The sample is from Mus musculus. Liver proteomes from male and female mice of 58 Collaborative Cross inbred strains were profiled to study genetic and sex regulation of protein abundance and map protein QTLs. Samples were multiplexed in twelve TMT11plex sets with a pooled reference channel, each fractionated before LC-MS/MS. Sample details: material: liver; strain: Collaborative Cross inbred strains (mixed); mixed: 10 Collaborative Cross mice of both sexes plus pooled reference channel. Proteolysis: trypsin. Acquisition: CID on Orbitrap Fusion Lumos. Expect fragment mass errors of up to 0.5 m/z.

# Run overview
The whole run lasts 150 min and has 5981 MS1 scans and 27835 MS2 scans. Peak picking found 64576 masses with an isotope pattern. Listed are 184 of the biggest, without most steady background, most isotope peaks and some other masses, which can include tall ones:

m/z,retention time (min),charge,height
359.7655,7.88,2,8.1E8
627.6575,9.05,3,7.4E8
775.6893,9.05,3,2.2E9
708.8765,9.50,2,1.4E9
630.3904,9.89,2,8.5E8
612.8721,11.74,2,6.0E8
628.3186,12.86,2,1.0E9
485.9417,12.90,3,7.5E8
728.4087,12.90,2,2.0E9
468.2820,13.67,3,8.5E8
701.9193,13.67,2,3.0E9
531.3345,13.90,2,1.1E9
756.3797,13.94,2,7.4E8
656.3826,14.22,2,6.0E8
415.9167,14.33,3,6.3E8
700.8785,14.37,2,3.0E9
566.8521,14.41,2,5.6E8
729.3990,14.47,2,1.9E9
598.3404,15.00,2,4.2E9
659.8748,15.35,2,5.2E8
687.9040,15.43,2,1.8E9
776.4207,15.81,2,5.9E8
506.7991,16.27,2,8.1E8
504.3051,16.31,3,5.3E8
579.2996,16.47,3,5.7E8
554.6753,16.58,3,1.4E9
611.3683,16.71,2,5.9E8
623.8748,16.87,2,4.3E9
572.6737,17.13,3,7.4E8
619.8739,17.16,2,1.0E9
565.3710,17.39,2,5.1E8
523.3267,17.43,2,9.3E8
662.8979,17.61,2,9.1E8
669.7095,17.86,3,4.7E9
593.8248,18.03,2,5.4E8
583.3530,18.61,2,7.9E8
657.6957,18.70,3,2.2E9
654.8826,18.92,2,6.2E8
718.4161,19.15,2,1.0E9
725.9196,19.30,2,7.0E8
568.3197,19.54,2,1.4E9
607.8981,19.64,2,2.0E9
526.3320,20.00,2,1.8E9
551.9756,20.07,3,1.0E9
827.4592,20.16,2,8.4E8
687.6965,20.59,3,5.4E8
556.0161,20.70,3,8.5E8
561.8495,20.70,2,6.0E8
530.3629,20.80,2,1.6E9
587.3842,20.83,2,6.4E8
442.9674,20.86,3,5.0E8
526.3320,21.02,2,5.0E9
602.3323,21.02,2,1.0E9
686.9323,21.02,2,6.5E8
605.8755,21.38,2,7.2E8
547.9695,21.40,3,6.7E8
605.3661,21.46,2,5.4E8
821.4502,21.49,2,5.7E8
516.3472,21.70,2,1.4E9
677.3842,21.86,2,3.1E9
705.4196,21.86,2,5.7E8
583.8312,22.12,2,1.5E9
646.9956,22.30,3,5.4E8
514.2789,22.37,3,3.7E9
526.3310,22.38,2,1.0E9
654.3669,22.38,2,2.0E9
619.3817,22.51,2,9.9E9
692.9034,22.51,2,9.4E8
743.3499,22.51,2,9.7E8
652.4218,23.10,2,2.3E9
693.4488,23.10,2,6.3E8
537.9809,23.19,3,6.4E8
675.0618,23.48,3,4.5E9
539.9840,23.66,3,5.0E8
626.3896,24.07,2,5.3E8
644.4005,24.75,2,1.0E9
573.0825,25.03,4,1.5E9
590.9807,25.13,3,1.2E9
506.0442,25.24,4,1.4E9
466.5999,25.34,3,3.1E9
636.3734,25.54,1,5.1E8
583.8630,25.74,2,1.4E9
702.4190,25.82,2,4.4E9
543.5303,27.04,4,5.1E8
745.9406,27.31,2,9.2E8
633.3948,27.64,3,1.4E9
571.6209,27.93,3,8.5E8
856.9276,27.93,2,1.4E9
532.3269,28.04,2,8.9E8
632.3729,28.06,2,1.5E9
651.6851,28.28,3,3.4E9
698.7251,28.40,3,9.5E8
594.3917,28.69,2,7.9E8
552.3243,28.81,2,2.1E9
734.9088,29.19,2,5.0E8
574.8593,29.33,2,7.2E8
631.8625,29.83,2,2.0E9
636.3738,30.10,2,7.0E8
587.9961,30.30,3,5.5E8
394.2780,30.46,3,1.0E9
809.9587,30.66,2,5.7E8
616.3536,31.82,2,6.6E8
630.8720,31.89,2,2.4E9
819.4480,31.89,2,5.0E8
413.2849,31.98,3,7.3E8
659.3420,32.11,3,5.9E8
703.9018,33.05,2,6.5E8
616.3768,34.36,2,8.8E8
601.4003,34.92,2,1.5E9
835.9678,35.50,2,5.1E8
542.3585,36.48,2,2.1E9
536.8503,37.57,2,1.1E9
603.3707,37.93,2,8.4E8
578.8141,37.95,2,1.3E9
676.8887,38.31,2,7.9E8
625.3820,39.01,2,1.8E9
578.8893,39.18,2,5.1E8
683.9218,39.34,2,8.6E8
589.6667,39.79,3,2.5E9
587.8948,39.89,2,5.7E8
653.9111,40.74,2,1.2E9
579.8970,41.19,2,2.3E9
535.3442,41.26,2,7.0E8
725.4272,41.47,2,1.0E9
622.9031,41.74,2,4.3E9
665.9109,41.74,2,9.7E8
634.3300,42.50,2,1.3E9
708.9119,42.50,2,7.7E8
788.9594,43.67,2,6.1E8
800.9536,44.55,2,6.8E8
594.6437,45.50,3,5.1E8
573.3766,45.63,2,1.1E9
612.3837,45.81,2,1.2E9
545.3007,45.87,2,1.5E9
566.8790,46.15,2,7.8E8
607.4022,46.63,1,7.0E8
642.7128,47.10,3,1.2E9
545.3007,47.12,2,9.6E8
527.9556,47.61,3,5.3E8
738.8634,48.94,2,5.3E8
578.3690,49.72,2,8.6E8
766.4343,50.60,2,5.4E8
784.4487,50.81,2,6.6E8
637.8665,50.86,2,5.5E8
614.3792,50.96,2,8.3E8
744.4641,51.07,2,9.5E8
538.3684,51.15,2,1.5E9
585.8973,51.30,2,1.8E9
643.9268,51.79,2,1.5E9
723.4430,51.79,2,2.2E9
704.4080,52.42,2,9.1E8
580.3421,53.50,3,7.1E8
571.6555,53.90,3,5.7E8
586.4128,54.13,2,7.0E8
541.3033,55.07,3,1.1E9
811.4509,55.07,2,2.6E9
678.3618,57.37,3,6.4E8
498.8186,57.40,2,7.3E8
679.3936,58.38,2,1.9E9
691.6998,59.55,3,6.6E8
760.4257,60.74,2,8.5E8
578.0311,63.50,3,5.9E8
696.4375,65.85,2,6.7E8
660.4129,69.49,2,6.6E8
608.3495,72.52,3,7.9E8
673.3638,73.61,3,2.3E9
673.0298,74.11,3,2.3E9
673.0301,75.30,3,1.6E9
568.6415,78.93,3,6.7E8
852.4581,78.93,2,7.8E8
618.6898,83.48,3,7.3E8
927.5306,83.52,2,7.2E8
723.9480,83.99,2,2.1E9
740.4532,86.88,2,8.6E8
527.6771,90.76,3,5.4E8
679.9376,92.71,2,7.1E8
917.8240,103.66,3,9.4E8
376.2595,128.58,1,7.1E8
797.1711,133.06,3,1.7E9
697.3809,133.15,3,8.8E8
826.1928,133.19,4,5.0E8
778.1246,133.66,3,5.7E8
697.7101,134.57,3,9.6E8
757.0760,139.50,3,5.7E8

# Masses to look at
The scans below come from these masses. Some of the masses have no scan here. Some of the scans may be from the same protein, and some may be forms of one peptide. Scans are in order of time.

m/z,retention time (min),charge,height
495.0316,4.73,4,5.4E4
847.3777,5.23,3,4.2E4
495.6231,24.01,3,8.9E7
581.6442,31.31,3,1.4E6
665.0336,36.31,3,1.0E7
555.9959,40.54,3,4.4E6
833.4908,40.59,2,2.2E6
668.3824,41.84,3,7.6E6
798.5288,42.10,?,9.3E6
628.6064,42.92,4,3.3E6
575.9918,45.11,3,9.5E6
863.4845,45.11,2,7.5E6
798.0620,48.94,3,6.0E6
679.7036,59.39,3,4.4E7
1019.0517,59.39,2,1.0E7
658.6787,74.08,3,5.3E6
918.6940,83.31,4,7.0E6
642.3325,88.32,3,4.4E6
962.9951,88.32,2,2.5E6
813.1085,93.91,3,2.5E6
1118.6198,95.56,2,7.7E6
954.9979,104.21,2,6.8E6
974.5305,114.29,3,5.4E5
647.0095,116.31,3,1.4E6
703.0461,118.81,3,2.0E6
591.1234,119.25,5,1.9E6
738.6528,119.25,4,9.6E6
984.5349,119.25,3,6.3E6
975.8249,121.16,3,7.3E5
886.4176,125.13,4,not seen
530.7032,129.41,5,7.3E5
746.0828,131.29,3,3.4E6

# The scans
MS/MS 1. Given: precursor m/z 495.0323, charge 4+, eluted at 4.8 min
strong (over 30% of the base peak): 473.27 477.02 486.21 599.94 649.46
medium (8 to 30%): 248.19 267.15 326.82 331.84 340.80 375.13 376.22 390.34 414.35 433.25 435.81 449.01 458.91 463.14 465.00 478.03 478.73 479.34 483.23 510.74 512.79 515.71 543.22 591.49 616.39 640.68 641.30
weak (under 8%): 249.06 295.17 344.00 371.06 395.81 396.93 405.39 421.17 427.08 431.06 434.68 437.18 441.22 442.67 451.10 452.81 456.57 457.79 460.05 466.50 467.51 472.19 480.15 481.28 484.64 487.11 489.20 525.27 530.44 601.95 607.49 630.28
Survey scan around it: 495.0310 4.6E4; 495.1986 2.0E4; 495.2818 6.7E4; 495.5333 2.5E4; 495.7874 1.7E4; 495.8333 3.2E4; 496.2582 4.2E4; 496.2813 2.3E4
Proposed sequence: [+229.1629]-SPEHVNRPINGNGK[+229.1629] (0.99)
Protein: Glutathione S-transferase P 1 (Gstp1, P19157) (or a close relative)
Annotated peaks:
599.94: y9++
649.46: y10++
433.25: y2
414.35: b2
340.80: b4++
543.22: b3
376.22: y1
390.34: b5++
465.00: y7++

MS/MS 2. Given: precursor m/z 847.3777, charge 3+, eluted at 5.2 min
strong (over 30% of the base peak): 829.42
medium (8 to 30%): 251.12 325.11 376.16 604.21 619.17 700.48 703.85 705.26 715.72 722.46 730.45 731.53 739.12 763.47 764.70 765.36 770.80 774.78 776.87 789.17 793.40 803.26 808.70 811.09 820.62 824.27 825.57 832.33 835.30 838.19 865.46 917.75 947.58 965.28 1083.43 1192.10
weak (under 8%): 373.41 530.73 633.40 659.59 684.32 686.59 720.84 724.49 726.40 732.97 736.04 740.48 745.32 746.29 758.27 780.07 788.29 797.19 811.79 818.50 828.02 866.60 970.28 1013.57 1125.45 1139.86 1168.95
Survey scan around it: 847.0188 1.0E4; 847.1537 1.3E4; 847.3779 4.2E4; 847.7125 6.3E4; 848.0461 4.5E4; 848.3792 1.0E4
Proposed sequence: [+229.1629]-RDGDEEEEEEEEESENK[+229.1629] (0.99)
Protein: Zinc finger E-box-binding homeobox 2 (Zeb2, Q9R0G7)
Annotated peaks:
376.16: y1
789.17: b11++
619.17: y3
835.30: y5
917.75: b13++
1083.43: b16++
251.12: b2++
659.59: b9++
530.73: b7++
724.49: b10++

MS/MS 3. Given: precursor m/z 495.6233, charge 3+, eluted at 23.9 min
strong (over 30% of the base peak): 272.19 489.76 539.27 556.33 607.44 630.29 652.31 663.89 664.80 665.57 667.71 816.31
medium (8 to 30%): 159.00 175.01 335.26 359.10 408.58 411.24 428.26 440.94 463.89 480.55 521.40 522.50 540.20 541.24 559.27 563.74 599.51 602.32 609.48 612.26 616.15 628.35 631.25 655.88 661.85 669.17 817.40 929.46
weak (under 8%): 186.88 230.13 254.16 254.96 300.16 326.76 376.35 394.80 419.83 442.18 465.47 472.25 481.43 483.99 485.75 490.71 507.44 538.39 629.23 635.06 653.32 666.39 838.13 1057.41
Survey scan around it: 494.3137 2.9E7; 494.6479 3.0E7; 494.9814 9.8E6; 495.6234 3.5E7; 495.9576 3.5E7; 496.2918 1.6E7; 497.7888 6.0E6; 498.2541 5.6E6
Proposed sequence: [+229.1629]-ELSAWIQRPR (0.99)
Protein: Hydroxyproline dehydrogenase (Prodh2, Q8VCZ9)
Annotated peaks:
630.29: b4
539.27: y4-NH3
816.31: b5
489.76: p-H2O+++
607.44: b8++
556.33: y4
272.19: y2
655.88: b9++
563.74: y9++
159.00: imm(W)
411.24: y3-NH3
559.27: b3
631.25: b4 isotope
612.26: b4-H2O
428.26: y3
335.26: y5++
541.24: b3-H2O
175.01: y1
817.40: b5 isotope
602.32: a4
540.20: y4-NH3 isotope
463.89: y7++
359.10: b1
408.58: b5++
929.46: b6
254.16: y2-H2O
507.44: y8++
472.25: b2
1057.41: b7

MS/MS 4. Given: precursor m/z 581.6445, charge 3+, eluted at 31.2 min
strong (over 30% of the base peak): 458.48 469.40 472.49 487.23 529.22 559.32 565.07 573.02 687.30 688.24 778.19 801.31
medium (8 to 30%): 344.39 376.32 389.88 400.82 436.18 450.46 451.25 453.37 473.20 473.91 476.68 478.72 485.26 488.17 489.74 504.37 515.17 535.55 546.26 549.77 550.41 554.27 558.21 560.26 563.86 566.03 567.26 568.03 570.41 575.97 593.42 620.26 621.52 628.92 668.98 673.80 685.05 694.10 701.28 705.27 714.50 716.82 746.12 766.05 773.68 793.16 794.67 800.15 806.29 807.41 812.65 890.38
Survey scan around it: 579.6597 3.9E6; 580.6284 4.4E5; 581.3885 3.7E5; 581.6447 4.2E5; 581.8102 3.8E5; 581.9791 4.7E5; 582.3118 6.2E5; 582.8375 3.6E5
Proposed sequence: [+229.1629]-INYWHLEAPSQR (0.99)
Protein: Histone acetyltransferase KAT2B (Kat2b, Q9JHD1)
Annotated peaks:
472.49: b5++
687.30: y6
529.22: b6++
487.23: y4
469.40: y8++
806.29: b4
628.92: b8++
558.21: y5
593.42: b7++
620.26: b3
807.41: b4 isotope
488.17: y4 isotope
400.82: y7++

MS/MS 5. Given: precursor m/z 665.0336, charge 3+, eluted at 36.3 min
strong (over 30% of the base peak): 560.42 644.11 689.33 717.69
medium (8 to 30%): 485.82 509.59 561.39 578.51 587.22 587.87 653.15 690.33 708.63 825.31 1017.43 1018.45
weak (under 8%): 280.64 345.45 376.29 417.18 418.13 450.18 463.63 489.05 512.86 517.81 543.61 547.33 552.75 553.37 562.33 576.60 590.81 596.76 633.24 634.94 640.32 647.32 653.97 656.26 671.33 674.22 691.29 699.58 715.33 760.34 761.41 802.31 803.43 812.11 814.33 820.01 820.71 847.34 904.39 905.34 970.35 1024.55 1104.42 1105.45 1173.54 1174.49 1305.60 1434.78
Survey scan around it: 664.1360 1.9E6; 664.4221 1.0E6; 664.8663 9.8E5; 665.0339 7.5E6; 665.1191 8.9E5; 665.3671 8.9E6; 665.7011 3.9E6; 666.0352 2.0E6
Proposed sequence: [+229.1629]-SNDTLSGISSIEPSK[+229.1629] (0.99)
Protein: Mitoguardin 2 (Miga2, Q8BK03)
Annotated peaks:
644.11: b11-H2O++
560.42: y3
717.69: b12++
689.33: y4
509.59: b8++
653.15: b11++
561.39: y3 isotope
690.33: y4 isotope
708.63: b12-H2O++
1017.43: b8
587.22: b10-H2O++
760.34: b5
552.75: b9++
376.29: y1
280.64: y3++
1174.49: b10-NH3
647.32: b4
802.31: y5
904.39: b7
671.33: y4-H2O
489.05: y7++
847.34: b6
1104.42: b9

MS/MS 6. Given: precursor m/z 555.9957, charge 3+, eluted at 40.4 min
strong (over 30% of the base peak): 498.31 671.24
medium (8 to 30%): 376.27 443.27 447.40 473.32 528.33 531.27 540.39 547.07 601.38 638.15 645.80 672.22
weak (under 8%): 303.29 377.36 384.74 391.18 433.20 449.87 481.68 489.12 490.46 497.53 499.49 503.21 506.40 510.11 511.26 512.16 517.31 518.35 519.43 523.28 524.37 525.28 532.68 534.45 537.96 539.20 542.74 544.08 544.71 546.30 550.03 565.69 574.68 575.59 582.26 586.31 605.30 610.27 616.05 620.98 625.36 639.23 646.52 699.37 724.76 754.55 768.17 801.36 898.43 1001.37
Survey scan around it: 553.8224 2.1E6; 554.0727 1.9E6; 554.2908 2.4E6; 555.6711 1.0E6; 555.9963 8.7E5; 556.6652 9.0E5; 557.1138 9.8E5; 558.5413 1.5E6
Proposed sequence: [+229.1629]-SWPAPPPVSAAK[+229.1629] (0.99)
Protein: C2 domain-containing protein 2 (C2cd2, E9Q3C1)
Annotated peaks:
498.31: y8++
671.24: b4
447.40: y2
601.38: b10-H2O++
376.27: y1
531.27: b8++
645.80: b11++
672.22: b4 isotope
449.87: y7++
605.30: y4
518.35: y3
898.43: y7
503.21: b2
801.36: y6
377.36: y1 isotope

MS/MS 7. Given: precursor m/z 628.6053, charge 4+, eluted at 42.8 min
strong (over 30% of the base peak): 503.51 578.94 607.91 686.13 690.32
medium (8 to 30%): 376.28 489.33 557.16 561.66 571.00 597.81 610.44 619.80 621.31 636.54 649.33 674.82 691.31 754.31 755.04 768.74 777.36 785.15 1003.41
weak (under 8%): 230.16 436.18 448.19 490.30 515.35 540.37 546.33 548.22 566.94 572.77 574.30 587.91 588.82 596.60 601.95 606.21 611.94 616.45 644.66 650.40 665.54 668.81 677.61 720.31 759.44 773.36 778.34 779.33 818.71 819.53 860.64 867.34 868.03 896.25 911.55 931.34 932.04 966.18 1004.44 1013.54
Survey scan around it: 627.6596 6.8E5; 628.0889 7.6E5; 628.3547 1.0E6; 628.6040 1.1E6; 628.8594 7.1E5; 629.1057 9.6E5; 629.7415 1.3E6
Proposed sequence: [+229.1629]-AFLESPEHVNRPLAAC[+57.0215]IK[+229.1629] via the M+1 peak (0.99)
Protein: a variant or close relative of Glutathione S-transferase P 1 (Gstp1, P19157)
Annotated peaks:
607.91: y14+++
686.13: y10++
690.32: b4
503.51: y11+++
578.94: y13+++
636.54: y9++
571.00: b8++
376.28: y1
777.36: b5
691.31: b4 isotope
674.82: b16+++
754.31: y11++
1003.41: b7
597.81: b14+++
489.33: y2
649.33: y3
621.31: b15+++
778.34: b5 isotope
867.34: y13++
1004.44: b7 isotope
759.44: b5-H2O
773.36: y5-H2O
448.19: b2
650.40: y3 isotope
720.31: y4
490.30: y2 isotope

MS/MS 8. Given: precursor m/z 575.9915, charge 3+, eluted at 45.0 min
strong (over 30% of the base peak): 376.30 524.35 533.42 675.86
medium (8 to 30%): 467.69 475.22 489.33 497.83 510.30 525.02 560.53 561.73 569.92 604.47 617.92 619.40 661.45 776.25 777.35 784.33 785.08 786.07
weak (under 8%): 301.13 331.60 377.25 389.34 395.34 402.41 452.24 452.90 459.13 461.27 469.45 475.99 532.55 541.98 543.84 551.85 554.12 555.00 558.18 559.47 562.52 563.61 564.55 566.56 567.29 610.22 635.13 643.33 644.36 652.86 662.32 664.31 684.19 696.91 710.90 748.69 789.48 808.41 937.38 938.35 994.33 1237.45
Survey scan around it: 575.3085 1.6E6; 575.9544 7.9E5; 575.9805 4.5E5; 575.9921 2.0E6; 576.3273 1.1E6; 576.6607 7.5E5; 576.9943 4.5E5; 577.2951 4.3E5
Proposed sequence: [+229.1629]-GLYTLC[+57.0215]GAGDIK[+229.1629] (0.99)
Protein: Homogentisate 1,2-dioxygenase (Hgd, O09173)
Annotated peaks:
524.35: b8-H2O++
675.86: b11++
376.30: y1
533.42: b8++
661.45: y4
497.83: b7++
561.73: b9++
489.33: y2
619.40: b10++
777.35: b5
604.47: y3
475.22: y7++
937.38: b6
395.34: y6++
469.45: b6++
789.48: y6
662.32: y4 isotope
377.25: y1 isotope
644.36: y4-NH3
643.33: y4-H2O
664.31: b4
938.35: b6 isotope

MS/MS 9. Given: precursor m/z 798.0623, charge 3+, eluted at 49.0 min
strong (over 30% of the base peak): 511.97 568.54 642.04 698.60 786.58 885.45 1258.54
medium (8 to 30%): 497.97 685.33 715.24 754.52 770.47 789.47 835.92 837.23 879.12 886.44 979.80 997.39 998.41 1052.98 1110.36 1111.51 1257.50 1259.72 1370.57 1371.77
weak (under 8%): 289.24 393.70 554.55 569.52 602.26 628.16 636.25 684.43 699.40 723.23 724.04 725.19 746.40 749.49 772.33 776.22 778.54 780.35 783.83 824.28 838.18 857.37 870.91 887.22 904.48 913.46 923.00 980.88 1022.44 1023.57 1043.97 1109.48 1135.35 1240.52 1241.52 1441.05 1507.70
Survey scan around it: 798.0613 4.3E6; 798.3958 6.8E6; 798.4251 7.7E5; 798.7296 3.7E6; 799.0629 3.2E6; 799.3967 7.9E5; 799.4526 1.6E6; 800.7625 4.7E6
Proposed sequence: [+229.1629]-SNNGLAVHIFLC[+57.0215]NSSMENR (0.99)
Protein: Homogentisate 1,2-dioxygenase (Hgd, O09173)
Annotated peaks:
511.97: b8++
568.54: b9++
642.04: b10++
786.58: b6
885.45: b7
698.60: b11++
1257.50: y10
886.44: b7 isotope
997.39: y8
1110.36: y9
1111.51: y9 isotope
754.52: y12++
998.41: y8 isotope
1052.98: b17++
837.23: y7
715.24: b5
879.12: b14++
1370.57: y11
835.92: b13++
602.26: b4
723.23: y6
913.46: b15-H2O++
778.54: b12++
838.18: y7 isotope
636.25: y5
724.04: y6 isotope
1507.70: y12
1022.44: b8
1109.48: b18++

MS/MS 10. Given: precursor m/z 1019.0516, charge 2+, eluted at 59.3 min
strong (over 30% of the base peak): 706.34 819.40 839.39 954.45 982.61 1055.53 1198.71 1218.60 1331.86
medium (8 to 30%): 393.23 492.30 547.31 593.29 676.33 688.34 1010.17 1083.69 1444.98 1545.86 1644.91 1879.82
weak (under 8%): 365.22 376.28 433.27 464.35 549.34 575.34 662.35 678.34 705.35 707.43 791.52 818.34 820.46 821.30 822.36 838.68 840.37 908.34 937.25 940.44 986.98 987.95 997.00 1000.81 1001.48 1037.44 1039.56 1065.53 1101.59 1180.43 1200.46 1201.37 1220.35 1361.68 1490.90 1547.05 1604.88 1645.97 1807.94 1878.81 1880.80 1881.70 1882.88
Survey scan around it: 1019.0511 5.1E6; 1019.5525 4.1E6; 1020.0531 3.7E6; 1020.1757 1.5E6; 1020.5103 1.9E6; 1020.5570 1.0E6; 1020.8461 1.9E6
Proposed sequence: [+229.1629]-YVTLIYTN[+0.9840]YENGK[+229.1629] (0.99)
Protein: Glutathione S-transferase P 1 (Gstp1, P19157)
Annotated peaks:
839.39: y5
1218.60: y8
1198.71: b8
819.40: b5
706.34: b4
954.45: y6
982.61: b6
1331.86: y9
1055.53: y7
1545.86: y11
593.29: b3
1083.69: b7
492.30: b2
1444.98: y10
393.23: b1
688.34: b4-H2O
1010.17: p-H2O++
1644.91: y12
676.33: y4
547.31: y3
840.37: y5 isotope
575.34: b3-H2O
433.27: y2
1490.90: b10
678.34: a4
791.52: a5
1604.88: b11
1200.46: y8-H2O
1547.05: y11 isotope
464.35: a2
820.46: b5 isotope
365.22: a1
1361.68: b9
822.36: y5-NH3
1201.37: y8-H2O isotope
707.43: b4 isotope
1645.97: y12 isotope
1037.44: y7-H2O
1065.53: b7-H2O
376.28: y1

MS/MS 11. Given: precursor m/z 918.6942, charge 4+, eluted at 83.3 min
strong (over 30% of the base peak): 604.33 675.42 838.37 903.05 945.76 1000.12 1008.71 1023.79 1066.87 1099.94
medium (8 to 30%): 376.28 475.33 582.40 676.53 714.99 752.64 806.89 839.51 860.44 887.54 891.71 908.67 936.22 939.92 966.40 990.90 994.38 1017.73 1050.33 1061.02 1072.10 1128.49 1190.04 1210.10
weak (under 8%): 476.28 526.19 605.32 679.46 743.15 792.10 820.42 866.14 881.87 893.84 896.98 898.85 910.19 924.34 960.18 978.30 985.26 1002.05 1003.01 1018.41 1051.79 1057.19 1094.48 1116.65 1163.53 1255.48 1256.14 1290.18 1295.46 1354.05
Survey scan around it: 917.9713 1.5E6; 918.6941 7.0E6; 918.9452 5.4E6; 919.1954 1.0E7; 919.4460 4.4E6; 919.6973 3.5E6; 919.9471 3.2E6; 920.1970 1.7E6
Proposed sequence: [+229.1629]-AAFC[+57.0215]LEELMM[+15.9949]TNPHNHLYC[+57.0215]QQYAEVK[+229.1629] (0.55); else [+229.1629]-AAFC[+57.0215]LEELM[+15.9949]MTNPHNHLYC[+57.0215]QQYAEVK[+229.1629] (0.40)
Protein: ER membrane protein complex subunit 2 (Emc2, Q9CRD2)
Annotated peaks (best match):
945.76: b14++ or b21+++
1066.87: b24+++
675.42: y4
1023.79: b23+++
903.05: b20+++
838.37: y5
1099.94: b25+++
604.33: y3
1008.71: y14++
475.33: y2
1128.49: b17++
376.28: y1
839.51: y5 isotope
1050.33: b7
676.53: y4 isotope
891.71: y12++
714.99: b16+++
806.89: b18+++
966.40: y6
1190.04: y17++
582.40: b8++
752.64: b17+++
1163.53: b8
1094.48: y7
679.46: b4
605.32: y3 isotope
820.42: y5-H2O
960.18: y13++
476.28: y2 isotope

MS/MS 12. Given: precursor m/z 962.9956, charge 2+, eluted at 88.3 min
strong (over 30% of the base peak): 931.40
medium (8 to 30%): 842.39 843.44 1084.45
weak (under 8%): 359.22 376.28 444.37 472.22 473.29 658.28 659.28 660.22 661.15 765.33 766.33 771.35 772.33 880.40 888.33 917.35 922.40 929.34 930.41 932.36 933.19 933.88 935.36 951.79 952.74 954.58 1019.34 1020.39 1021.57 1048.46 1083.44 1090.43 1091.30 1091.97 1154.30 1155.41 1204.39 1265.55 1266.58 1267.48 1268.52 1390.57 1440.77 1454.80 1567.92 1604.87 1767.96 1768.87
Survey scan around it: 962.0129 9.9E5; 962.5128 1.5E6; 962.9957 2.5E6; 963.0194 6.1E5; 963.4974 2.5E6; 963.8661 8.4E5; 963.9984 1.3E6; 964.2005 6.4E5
Proposed sequence: [+229.1629]-EIWLAPPQFYEM[+15.9949]R (0.90)
Protein: Acyl-coenzyme A diphosphatase NUDT19 (Nudt19, P11930)
Annotated peaks:
842.39: b5
843.44: b5 isotope
1083.44: y8
771.35: b4
658.28: b3
472.22: b2
359.22: b1
473.29: b2 isotope

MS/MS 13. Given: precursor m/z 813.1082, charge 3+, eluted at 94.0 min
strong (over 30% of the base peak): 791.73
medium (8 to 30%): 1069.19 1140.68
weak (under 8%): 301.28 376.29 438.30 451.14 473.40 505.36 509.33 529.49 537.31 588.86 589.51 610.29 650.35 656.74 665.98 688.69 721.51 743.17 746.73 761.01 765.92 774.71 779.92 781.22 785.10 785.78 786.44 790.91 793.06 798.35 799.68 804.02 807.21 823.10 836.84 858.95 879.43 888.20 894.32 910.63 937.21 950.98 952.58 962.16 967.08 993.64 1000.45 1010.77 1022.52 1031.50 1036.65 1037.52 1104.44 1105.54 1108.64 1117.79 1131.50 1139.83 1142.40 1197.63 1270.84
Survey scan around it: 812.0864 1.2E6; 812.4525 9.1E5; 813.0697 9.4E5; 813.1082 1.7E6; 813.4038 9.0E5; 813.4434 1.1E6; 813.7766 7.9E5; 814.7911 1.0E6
Proposed sequence: [+229.1629]-AHVLAASVEQATENFLEK[+229.1629] with a sodium ion in place of a proton (+21.982 Da) (unlocalised) (0.90)
Protein: Catenin alpha-1 (Ctnna1, P26231)
Annotated peaks:
1069.19: y17++
950.98: y15++
1031.50: b17++
1000.45: y16++
807.21: p-H2O+++
537.31: b3
376.29: y1
301.28: b1
1022.52: b17-H2O++

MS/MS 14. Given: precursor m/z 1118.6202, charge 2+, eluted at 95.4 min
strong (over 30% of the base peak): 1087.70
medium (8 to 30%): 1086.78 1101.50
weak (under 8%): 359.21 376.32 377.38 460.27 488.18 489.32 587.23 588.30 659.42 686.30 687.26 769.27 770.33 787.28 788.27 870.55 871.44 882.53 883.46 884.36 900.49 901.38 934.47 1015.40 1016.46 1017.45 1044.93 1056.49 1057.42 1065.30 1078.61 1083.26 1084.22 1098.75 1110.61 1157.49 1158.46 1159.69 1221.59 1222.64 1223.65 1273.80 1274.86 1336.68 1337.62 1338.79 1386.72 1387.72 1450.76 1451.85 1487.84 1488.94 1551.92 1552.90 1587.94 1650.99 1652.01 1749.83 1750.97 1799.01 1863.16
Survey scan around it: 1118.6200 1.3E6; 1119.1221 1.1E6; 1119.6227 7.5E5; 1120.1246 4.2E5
Proposed sequence: [+229.1629]-EEVVTIDTWM[+15.9949]QGLLK[+229.1629] (0.90)
Protein: Glutathione S-transferase P 1 (Gstp1, P19157) (or a close relative)
Annotated peaks:
1015.40: b7
587.23: b3
686.30: b4
488.18: b2
882.53: b6-H2O
376.32: y1
489.32: y2
787.28: b5
659.42: y4
588.30: b3 isotope
900.49: b6
934.47: y6

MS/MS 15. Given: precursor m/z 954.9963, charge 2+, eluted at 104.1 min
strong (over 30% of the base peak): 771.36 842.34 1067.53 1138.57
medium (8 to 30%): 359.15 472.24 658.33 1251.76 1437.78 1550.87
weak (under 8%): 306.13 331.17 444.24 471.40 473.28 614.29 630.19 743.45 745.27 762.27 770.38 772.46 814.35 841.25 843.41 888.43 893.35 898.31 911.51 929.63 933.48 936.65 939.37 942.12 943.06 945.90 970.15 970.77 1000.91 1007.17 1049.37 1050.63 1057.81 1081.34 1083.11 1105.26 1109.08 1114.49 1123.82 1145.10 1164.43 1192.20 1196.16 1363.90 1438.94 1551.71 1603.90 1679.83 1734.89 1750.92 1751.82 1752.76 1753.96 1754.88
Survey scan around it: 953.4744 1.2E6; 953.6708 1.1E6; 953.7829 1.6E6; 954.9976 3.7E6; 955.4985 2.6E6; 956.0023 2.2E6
Compared with scan 12, the neutral mass is about 16.00 Da lighter. Shared peaks include that scan's b1, b2, b3, b4 and b5. Moved by the same mass: scan 12's y8 to 1067.53.
Proposed sequence: [+229.1629]-EIWLAPPQFYEMR (0.99)
Protein: Acyl-coenzyme A diphosphatase NUDT19 (Nudt19, P11930)
Annotated peaks:
1067.53: y8
842.34: b5
771.36: b4
1138.57: y9
1437.78: y11
658.33: b3
1251.76: y10
472.24: b2
359.15: b1
1550.87: y12
945.90: p-H2O++
843.41: b5 isotope
1050.63: y8-NH3
630.19: a3
1603.90: b11
743.45: a4
1438.94: y11 isotope
444.24: a2
331.17: a1
1049.37: y8-H2O
772.46: b4 isotope
814.35: a5
1551.71: y12 isotope
473.28: b2 isotope
306.13: y2
1734.89: b12

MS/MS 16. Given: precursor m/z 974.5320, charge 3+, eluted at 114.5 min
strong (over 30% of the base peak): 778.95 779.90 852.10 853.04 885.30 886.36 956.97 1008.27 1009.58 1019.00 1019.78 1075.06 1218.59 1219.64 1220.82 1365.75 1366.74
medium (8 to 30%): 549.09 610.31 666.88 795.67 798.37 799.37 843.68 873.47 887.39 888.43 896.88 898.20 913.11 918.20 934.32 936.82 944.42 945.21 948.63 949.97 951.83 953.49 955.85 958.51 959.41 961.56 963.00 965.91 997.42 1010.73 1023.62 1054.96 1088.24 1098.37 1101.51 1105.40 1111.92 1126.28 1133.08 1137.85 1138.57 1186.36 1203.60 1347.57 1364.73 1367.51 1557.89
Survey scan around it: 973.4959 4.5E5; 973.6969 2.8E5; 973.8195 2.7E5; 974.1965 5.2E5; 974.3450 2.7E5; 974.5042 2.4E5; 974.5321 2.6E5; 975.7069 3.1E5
Proposed sequence: [+229.1629]-NVNQLSPDGPLPQLPLPYIN[+0.9840]SSATR (0.55); else [+229.1629]-NVNQLSPDGPLPQLPLPYINSSATR via the M+1 peak (0.15)
Protein: Trafficking protein particle complex 8 (Trappc8, A0A286YCX6), if the peptide is right
Annotated peaks (best match):
852.10: b14++
1219.64: y11
1009.58: y9
1019.00: y19++
885.30: b6
1220.82: y11 isotope
956.97: b16++
1364.73: b11
798.37: b5
913.11: y17++
1557.89: y14
1010.73: y9 isotope
610.31: y11++
795.67: b13++
799.37: b5 isotope
666.88: y12++

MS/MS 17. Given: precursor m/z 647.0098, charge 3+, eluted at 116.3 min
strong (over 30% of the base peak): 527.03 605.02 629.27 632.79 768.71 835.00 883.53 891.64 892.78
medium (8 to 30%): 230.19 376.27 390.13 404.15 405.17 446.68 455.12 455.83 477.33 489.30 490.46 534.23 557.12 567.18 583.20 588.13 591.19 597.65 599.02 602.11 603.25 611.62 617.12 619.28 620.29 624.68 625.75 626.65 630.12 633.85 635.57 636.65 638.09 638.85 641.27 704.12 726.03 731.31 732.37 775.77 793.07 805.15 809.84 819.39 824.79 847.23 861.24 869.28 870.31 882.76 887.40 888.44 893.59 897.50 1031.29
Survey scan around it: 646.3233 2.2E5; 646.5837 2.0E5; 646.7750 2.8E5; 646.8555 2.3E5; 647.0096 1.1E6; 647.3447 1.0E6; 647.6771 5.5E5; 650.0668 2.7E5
Proposed sequence: [+229.1629]-C[+57.0215]VLELADQILETQR with a sodium ion in place of a proton (+21.982 Da) (unlocalised) (0.40)
Protein: Intercellular adhesion molecule 1 (Icam1, P13597), if the peptide is right
Annotated peaks:
605.02: y10++
527.03: b7++
629.27: y5-NH3
768.71: b11++
731.31: b4
630.12: y5-NH3 isotope
404.15: y3
704.12: b10++
887.40: y7
641.27: p-H2O+++
489.30: b2
897.50: b6-H2O
888.44: y7 isotope
390.13: b1
726.03: y12++

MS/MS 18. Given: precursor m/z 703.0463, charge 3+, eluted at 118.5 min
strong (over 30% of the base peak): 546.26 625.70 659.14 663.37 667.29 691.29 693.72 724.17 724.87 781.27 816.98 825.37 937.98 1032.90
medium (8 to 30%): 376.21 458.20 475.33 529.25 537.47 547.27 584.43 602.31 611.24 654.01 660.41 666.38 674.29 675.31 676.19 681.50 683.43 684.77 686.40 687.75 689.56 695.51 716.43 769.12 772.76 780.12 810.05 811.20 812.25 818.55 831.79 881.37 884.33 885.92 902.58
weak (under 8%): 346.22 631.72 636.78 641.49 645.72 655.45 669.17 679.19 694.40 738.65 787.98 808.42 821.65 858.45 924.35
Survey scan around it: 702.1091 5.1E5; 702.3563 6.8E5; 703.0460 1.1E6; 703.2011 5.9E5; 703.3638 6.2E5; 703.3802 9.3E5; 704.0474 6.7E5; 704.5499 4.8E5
Proposed sequence: not identified

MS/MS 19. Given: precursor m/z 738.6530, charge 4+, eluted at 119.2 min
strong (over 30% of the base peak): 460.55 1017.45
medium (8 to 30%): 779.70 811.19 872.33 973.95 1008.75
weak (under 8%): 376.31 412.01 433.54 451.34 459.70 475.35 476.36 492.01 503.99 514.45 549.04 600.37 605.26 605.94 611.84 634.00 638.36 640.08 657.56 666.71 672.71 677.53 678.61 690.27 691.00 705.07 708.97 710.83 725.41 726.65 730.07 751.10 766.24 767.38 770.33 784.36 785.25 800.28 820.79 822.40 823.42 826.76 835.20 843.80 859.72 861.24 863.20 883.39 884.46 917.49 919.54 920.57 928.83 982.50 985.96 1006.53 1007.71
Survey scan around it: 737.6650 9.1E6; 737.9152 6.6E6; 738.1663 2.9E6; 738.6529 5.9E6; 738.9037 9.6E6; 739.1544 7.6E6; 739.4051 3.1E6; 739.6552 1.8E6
Proposed sequence: [+229.1629]-LAADPSVVNLGQGFPDISPPSYVK[+229.1629] + a sodium ion in place of a proton (+21.982 Da) (site open) (0.90)
Protein: Kynurenine--oxoglutarate transaminase 3 (Kyat3, Q71RI9)
Annotated peaks:
1017.45: b18++
460.55: y6++
872.33: y14++
973.95: b17++
779.70: y12++
475.35: y2
822.40: y5
376.31: y1
919.54: y6
600.37: b4
638.36: y3
725.41: y4
823.42: y5 isotope
920.57: y6 isotope
476.36: y2 isotope

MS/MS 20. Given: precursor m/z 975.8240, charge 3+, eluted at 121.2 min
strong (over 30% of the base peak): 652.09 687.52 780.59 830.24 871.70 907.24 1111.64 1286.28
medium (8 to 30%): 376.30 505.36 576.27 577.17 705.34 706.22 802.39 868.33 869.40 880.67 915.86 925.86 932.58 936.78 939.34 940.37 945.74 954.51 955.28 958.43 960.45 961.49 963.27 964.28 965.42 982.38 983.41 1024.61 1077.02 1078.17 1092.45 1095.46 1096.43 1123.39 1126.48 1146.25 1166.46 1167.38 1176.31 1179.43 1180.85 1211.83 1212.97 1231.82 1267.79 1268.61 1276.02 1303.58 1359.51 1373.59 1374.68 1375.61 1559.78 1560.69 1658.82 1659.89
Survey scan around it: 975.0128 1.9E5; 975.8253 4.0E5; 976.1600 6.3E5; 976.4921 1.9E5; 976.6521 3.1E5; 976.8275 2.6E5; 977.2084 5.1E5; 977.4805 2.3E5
Proposed sequence: [+229.1629]-DSWGNQWQAAWVTALNYEAEK[+229.1629] (0.99)
Protein: C2 domain-containing protein 2 (C2cd2, E9Q3C1)
Annotated peaks:
907.24: b14-H2O++
780.59: b11++
830.24: b12++
652.09: b9++
687.52: b10++
871.70: b13-H2O++
1095.46: y7
705.34: y4
868.33: y5
1374.68: b10 isotope
1373.59: b10
576.27: y3
1267.79: y9
376.30: y1
505.36: y2
1096.43: y7 isotope
915.86: b14++
1560.69: b11 isotope
1268.61: y9 isotope
982.38: y6
1559.78: b11
1276.02: b20++
1166.46: y8 or b18-H2O++
880.67: b13++
706.22: y4 isotope
577.17: y3 isotope
1658.82: b12
869.40: y5 isotope
983.41: y6 isotope
1126.48: y17++

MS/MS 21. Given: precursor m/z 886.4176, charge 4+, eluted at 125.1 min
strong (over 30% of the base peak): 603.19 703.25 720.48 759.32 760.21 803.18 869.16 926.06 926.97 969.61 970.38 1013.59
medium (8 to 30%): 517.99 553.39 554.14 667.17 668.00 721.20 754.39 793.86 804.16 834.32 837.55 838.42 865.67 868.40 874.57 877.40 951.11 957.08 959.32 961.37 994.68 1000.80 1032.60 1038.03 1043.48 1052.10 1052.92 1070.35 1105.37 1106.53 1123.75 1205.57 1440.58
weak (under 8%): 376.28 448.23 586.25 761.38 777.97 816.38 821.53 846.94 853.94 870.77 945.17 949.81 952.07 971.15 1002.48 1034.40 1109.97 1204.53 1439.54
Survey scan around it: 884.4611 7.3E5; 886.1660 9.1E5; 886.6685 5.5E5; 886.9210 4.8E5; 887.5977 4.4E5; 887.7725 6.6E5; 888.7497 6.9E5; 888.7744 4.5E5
Proposed sequence: [+229.1629]-FTEQVEAAVEALSSDPAQPM[+15.9949]DENEFIDASR via the M+1 peak (0.85)
Protein: Catenin alpha-1 (Ctnna1, P26231)
Annotated peaks:
803.18: b13++
969.61: y17++
926.06: y16++
720.48: y12++
837.55: y7
868.40: y15++
553.39: b8++
838.42: y7 isotope
1105.37: y20++ or b8
834.32: b5
1052.10: b18++
816.38: b5-H2O
1034.40: b7
1439.54: y12
1204.53: b9
448.23: y4

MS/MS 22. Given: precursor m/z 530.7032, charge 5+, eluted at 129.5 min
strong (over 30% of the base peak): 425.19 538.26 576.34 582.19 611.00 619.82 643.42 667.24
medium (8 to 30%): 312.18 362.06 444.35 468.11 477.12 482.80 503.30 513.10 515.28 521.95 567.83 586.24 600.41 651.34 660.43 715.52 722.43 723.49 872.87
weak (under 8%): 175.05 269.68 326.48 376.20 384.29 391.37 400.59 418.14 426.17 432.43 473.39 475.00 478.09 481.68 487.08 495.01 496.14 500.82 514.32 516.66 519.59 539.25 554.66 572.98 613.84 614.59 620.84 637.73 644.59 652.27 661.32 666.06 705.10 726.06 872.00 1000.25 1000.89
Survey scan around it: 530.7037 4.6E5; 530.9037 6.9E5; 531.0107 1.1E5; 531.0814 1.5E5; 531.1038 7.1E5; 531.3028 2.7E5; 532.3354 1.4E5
Proposed sequence: [+229.1629]-EINHPELHMVLSNLAAILIHR (0.99)
Protein: Tetratricopeptide repeat protein 19, mitochondrial (Ttc19, Q8CC21)
Annotated peaks:
619.82: b14+++
643.42: b15+++ or y17+++
667.24: b16+++
582.19: b13+++
611.00: y11++
425.19: y3
538.26: y4
600.41: b8++
722.43: y6
651.34: y5
362.06: b4++ or y6++
872.87: b13++
515.28: b11+++
567.83: y15+++
312.18: y2
586.24: b3
660.43: y12++
715.52: b10++
723.49: y6 isotope
426.17: y3 isotope
539.25: y4 isotope
726.06: y13++
652.27: y5 isotope
269.68: y4++
175.05: y1

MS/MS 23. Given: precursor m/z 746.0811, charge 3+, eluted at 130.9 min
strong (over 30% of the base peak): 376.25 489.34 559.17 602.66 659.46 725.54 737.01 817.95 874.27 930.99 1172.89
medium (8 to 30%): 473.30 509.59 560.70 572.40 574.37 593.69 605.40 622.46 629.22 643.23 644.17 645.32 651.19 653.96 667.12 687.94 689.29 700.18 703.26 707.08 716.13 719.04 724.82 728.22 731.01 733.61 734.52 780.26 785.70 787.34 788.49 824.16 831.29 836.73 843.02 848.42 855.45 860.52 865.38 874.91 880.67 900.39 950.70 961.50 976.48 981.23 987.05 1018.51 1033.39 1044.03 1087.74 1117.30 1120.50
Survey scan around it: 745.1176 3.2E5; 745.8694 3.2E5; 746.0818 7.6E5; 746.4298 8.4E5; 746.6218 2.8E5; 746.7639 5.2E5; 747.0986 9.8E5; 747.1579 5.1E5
Same neutral mass as scan 14, in a different charge state, but 36 min later. Shared peaks include scan 14's b6, y1, y2 and y4.
Proposed sequence: [+229.1629]-EEVVTIDTWM[+15.9949]QGLLK[+229.1629] (0.99)
Protein: Glutathione S-transferase P 1 (Gstp1, P19157) (or a close relative)
Annotated peaks:
817.95: b12++
930.99: b14++
489.34: y2
874.27: b13++
376.25: y1
559.17: b8++ or a3
602.66: y3
659.46: y4
725.54: y10++ or b10++
900.39: b6
787.34: b5 or y5
1120.50: y7

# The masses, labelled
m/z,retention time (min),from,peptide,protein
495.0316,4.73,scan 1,[+229.1629]-SPEHVNRPINGNGK[+229.1629],Gstp1 (or a close relative)
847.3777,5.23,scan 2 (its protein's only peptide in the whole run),[+229.1629]-RDGDEEEEEEEEESENK[+229.1629],Zeb2 (rests on one peptide)
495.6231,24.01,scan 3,[+229.1629]-ELSAWIQRPR,Prodh2
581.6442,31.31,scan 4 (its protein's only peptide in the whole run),[+229.1629]-INYWHLEAPSQR,Kat2b (rests on one peptide)
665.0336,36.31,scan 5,[+229.1629]-SNDTLSGISSIEPSK[+229.1629],Miga2
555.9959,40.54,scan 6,[+229.1629]-SWPAPPPVSAAK[+229.1629],C2cd2
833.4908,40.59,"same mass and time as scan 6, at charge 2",[+229.1629]-SWPAPPPVSAAK[+229.1629],C2cd2
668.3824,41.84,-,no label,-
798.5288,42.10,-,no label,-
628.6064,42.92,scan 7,[+229.1629]-AFLESPEHVNRPLAAC[+57.0215]IK[+229.1629] via the M+1 peak,a variant or close relative of Gstp1
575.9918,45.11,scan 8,[+229.1629]-GLYTLC[+57.0215]GAGDIK[+229.1629],Hgd
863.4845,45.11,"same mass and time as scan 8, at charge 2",[+229.1629]-GLYTLC[+57.0215]GAGDIK[+229.1629],Hgd
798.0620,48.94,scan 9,[+229.1629]-SNNGLAVHIFLC[+57.0215]NSSMENR,Hgd
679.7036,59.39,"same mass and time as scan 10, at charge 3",[+229.1629]-YVTLIYTN[+0.9840]YENGK[+229.1629],Gstp1
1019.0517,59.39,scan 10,[+229.1629]-YVTLIYTN[+0.9840]YENGK[+229.1629],Gstp1
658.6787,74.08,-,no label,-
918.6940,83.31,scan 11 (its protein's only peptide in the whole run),[+229.1629]-AAFC[+57.0215]LEELMM[+15.9949]TNPHNHLYC[+57.0215]QQYAEVK[+229.1629] (site uncertain),Emc2 (rests on one peptide)
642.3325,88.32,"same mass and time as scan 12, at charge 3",[+229.1629]-EIWLAPPQFYEM[+15.9949]R,Nudt19
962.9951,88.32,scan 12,[+229.1629]-EIWLAPPQFYEM[+15.9949]R,Nudt19
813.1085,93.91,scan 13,[+229.1629]-AHVLAASVEQATENFLEK[+229.1629] with a sodium ion in place of a proton (+21.982 Da) (unlocalised),Ctnna1
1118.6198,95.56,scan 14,[+229.1629]-EEVVTIDTWM[+15.9949]QGLLK[+229.1629],Gstp1 (or a close relative)
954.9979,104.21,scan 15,[+229.1629]-EIWLAPPQFYEMR,Nudt19
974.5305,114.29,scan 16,[+229.1629]-NVNQLSPDGPLPQLPLPYIN[+0.9840]SSATR (uncertain),"Trappc8, if the peptide is right"
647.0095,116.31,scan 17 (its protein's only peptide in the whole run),"[+229.1629]-C[+57.0215]VLELADQILETQR plus a sodium ion in place of a proton (+21.982 Da), site not determined (only a guess)","Icam1, if the peptide is right (rests on one peptide)"
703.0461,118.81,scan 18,no label,-
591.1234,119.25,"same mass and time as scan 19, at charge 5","[+229.1629]-LAADPSVVNLGQGFPDISPPSYVK[+229.1629], carrying a sodium ion in place of a proton (+21.982 Da) at an undetermined site",Kyat3
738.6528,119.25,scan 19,"[+229.1629]-LAADPSVVNLGQGFPDISPPSYVK[+229.1629] and a sodium ion in place of a proton (+21.982 Da), position not fixed by the fragments",Kyat3
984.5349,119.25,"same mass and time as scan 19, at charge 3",[+229.1629]-LAADPSVVNLGQGFPDISPPSYVK[+229.1629] + a sodium ion in place of a proton (+21.982 Da) (site open),Kyat3
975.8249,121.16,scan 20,[+229.1629]-DSWGNQWQAAWVTALNYEAEK[+229.1629],C2cd2
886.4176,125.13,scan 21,[+229.1629]-FTEQVEAAVEALSSDPAQPM[+15.9949]DENEFIDASR via the M+1 peak,Ctnna1
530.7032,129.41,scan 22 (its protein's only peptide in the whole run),[+229.1629]-EINHPELHMVLSNLAAILIHR,Ttc19 (rests on one peptide)
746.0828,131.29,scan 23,[+229.1629]-EEVVTIDTWM[+15.9949]QGLLK[+229.1629],Gstp1 (or a close relative)

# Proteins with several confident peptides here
- Scans 1, 7, 10, 14 and 23: 4 peptides of Glutathione S-transferase P 1 (Gstp1, P19157) or of its close relatives.
- Scans 6 and 20: 2 peptides of C2 domain-containing protein 2 (C2cd2, E9Q3C1). These scans cover residues 65-85 and 387-398 of its 696 residues.
- Scans 8 and 9: 2 peptides of Homogentisate 1,2-dioxygenase (Hgd, O09173). These scans cover residues 115-145 of its 445 residues.
- Scans 13 and 21: 2 peptides of Catenin alpha-1 (Ctnna1, P26231). These scans cover residues 58-75 and 587-616 of its 906 residues.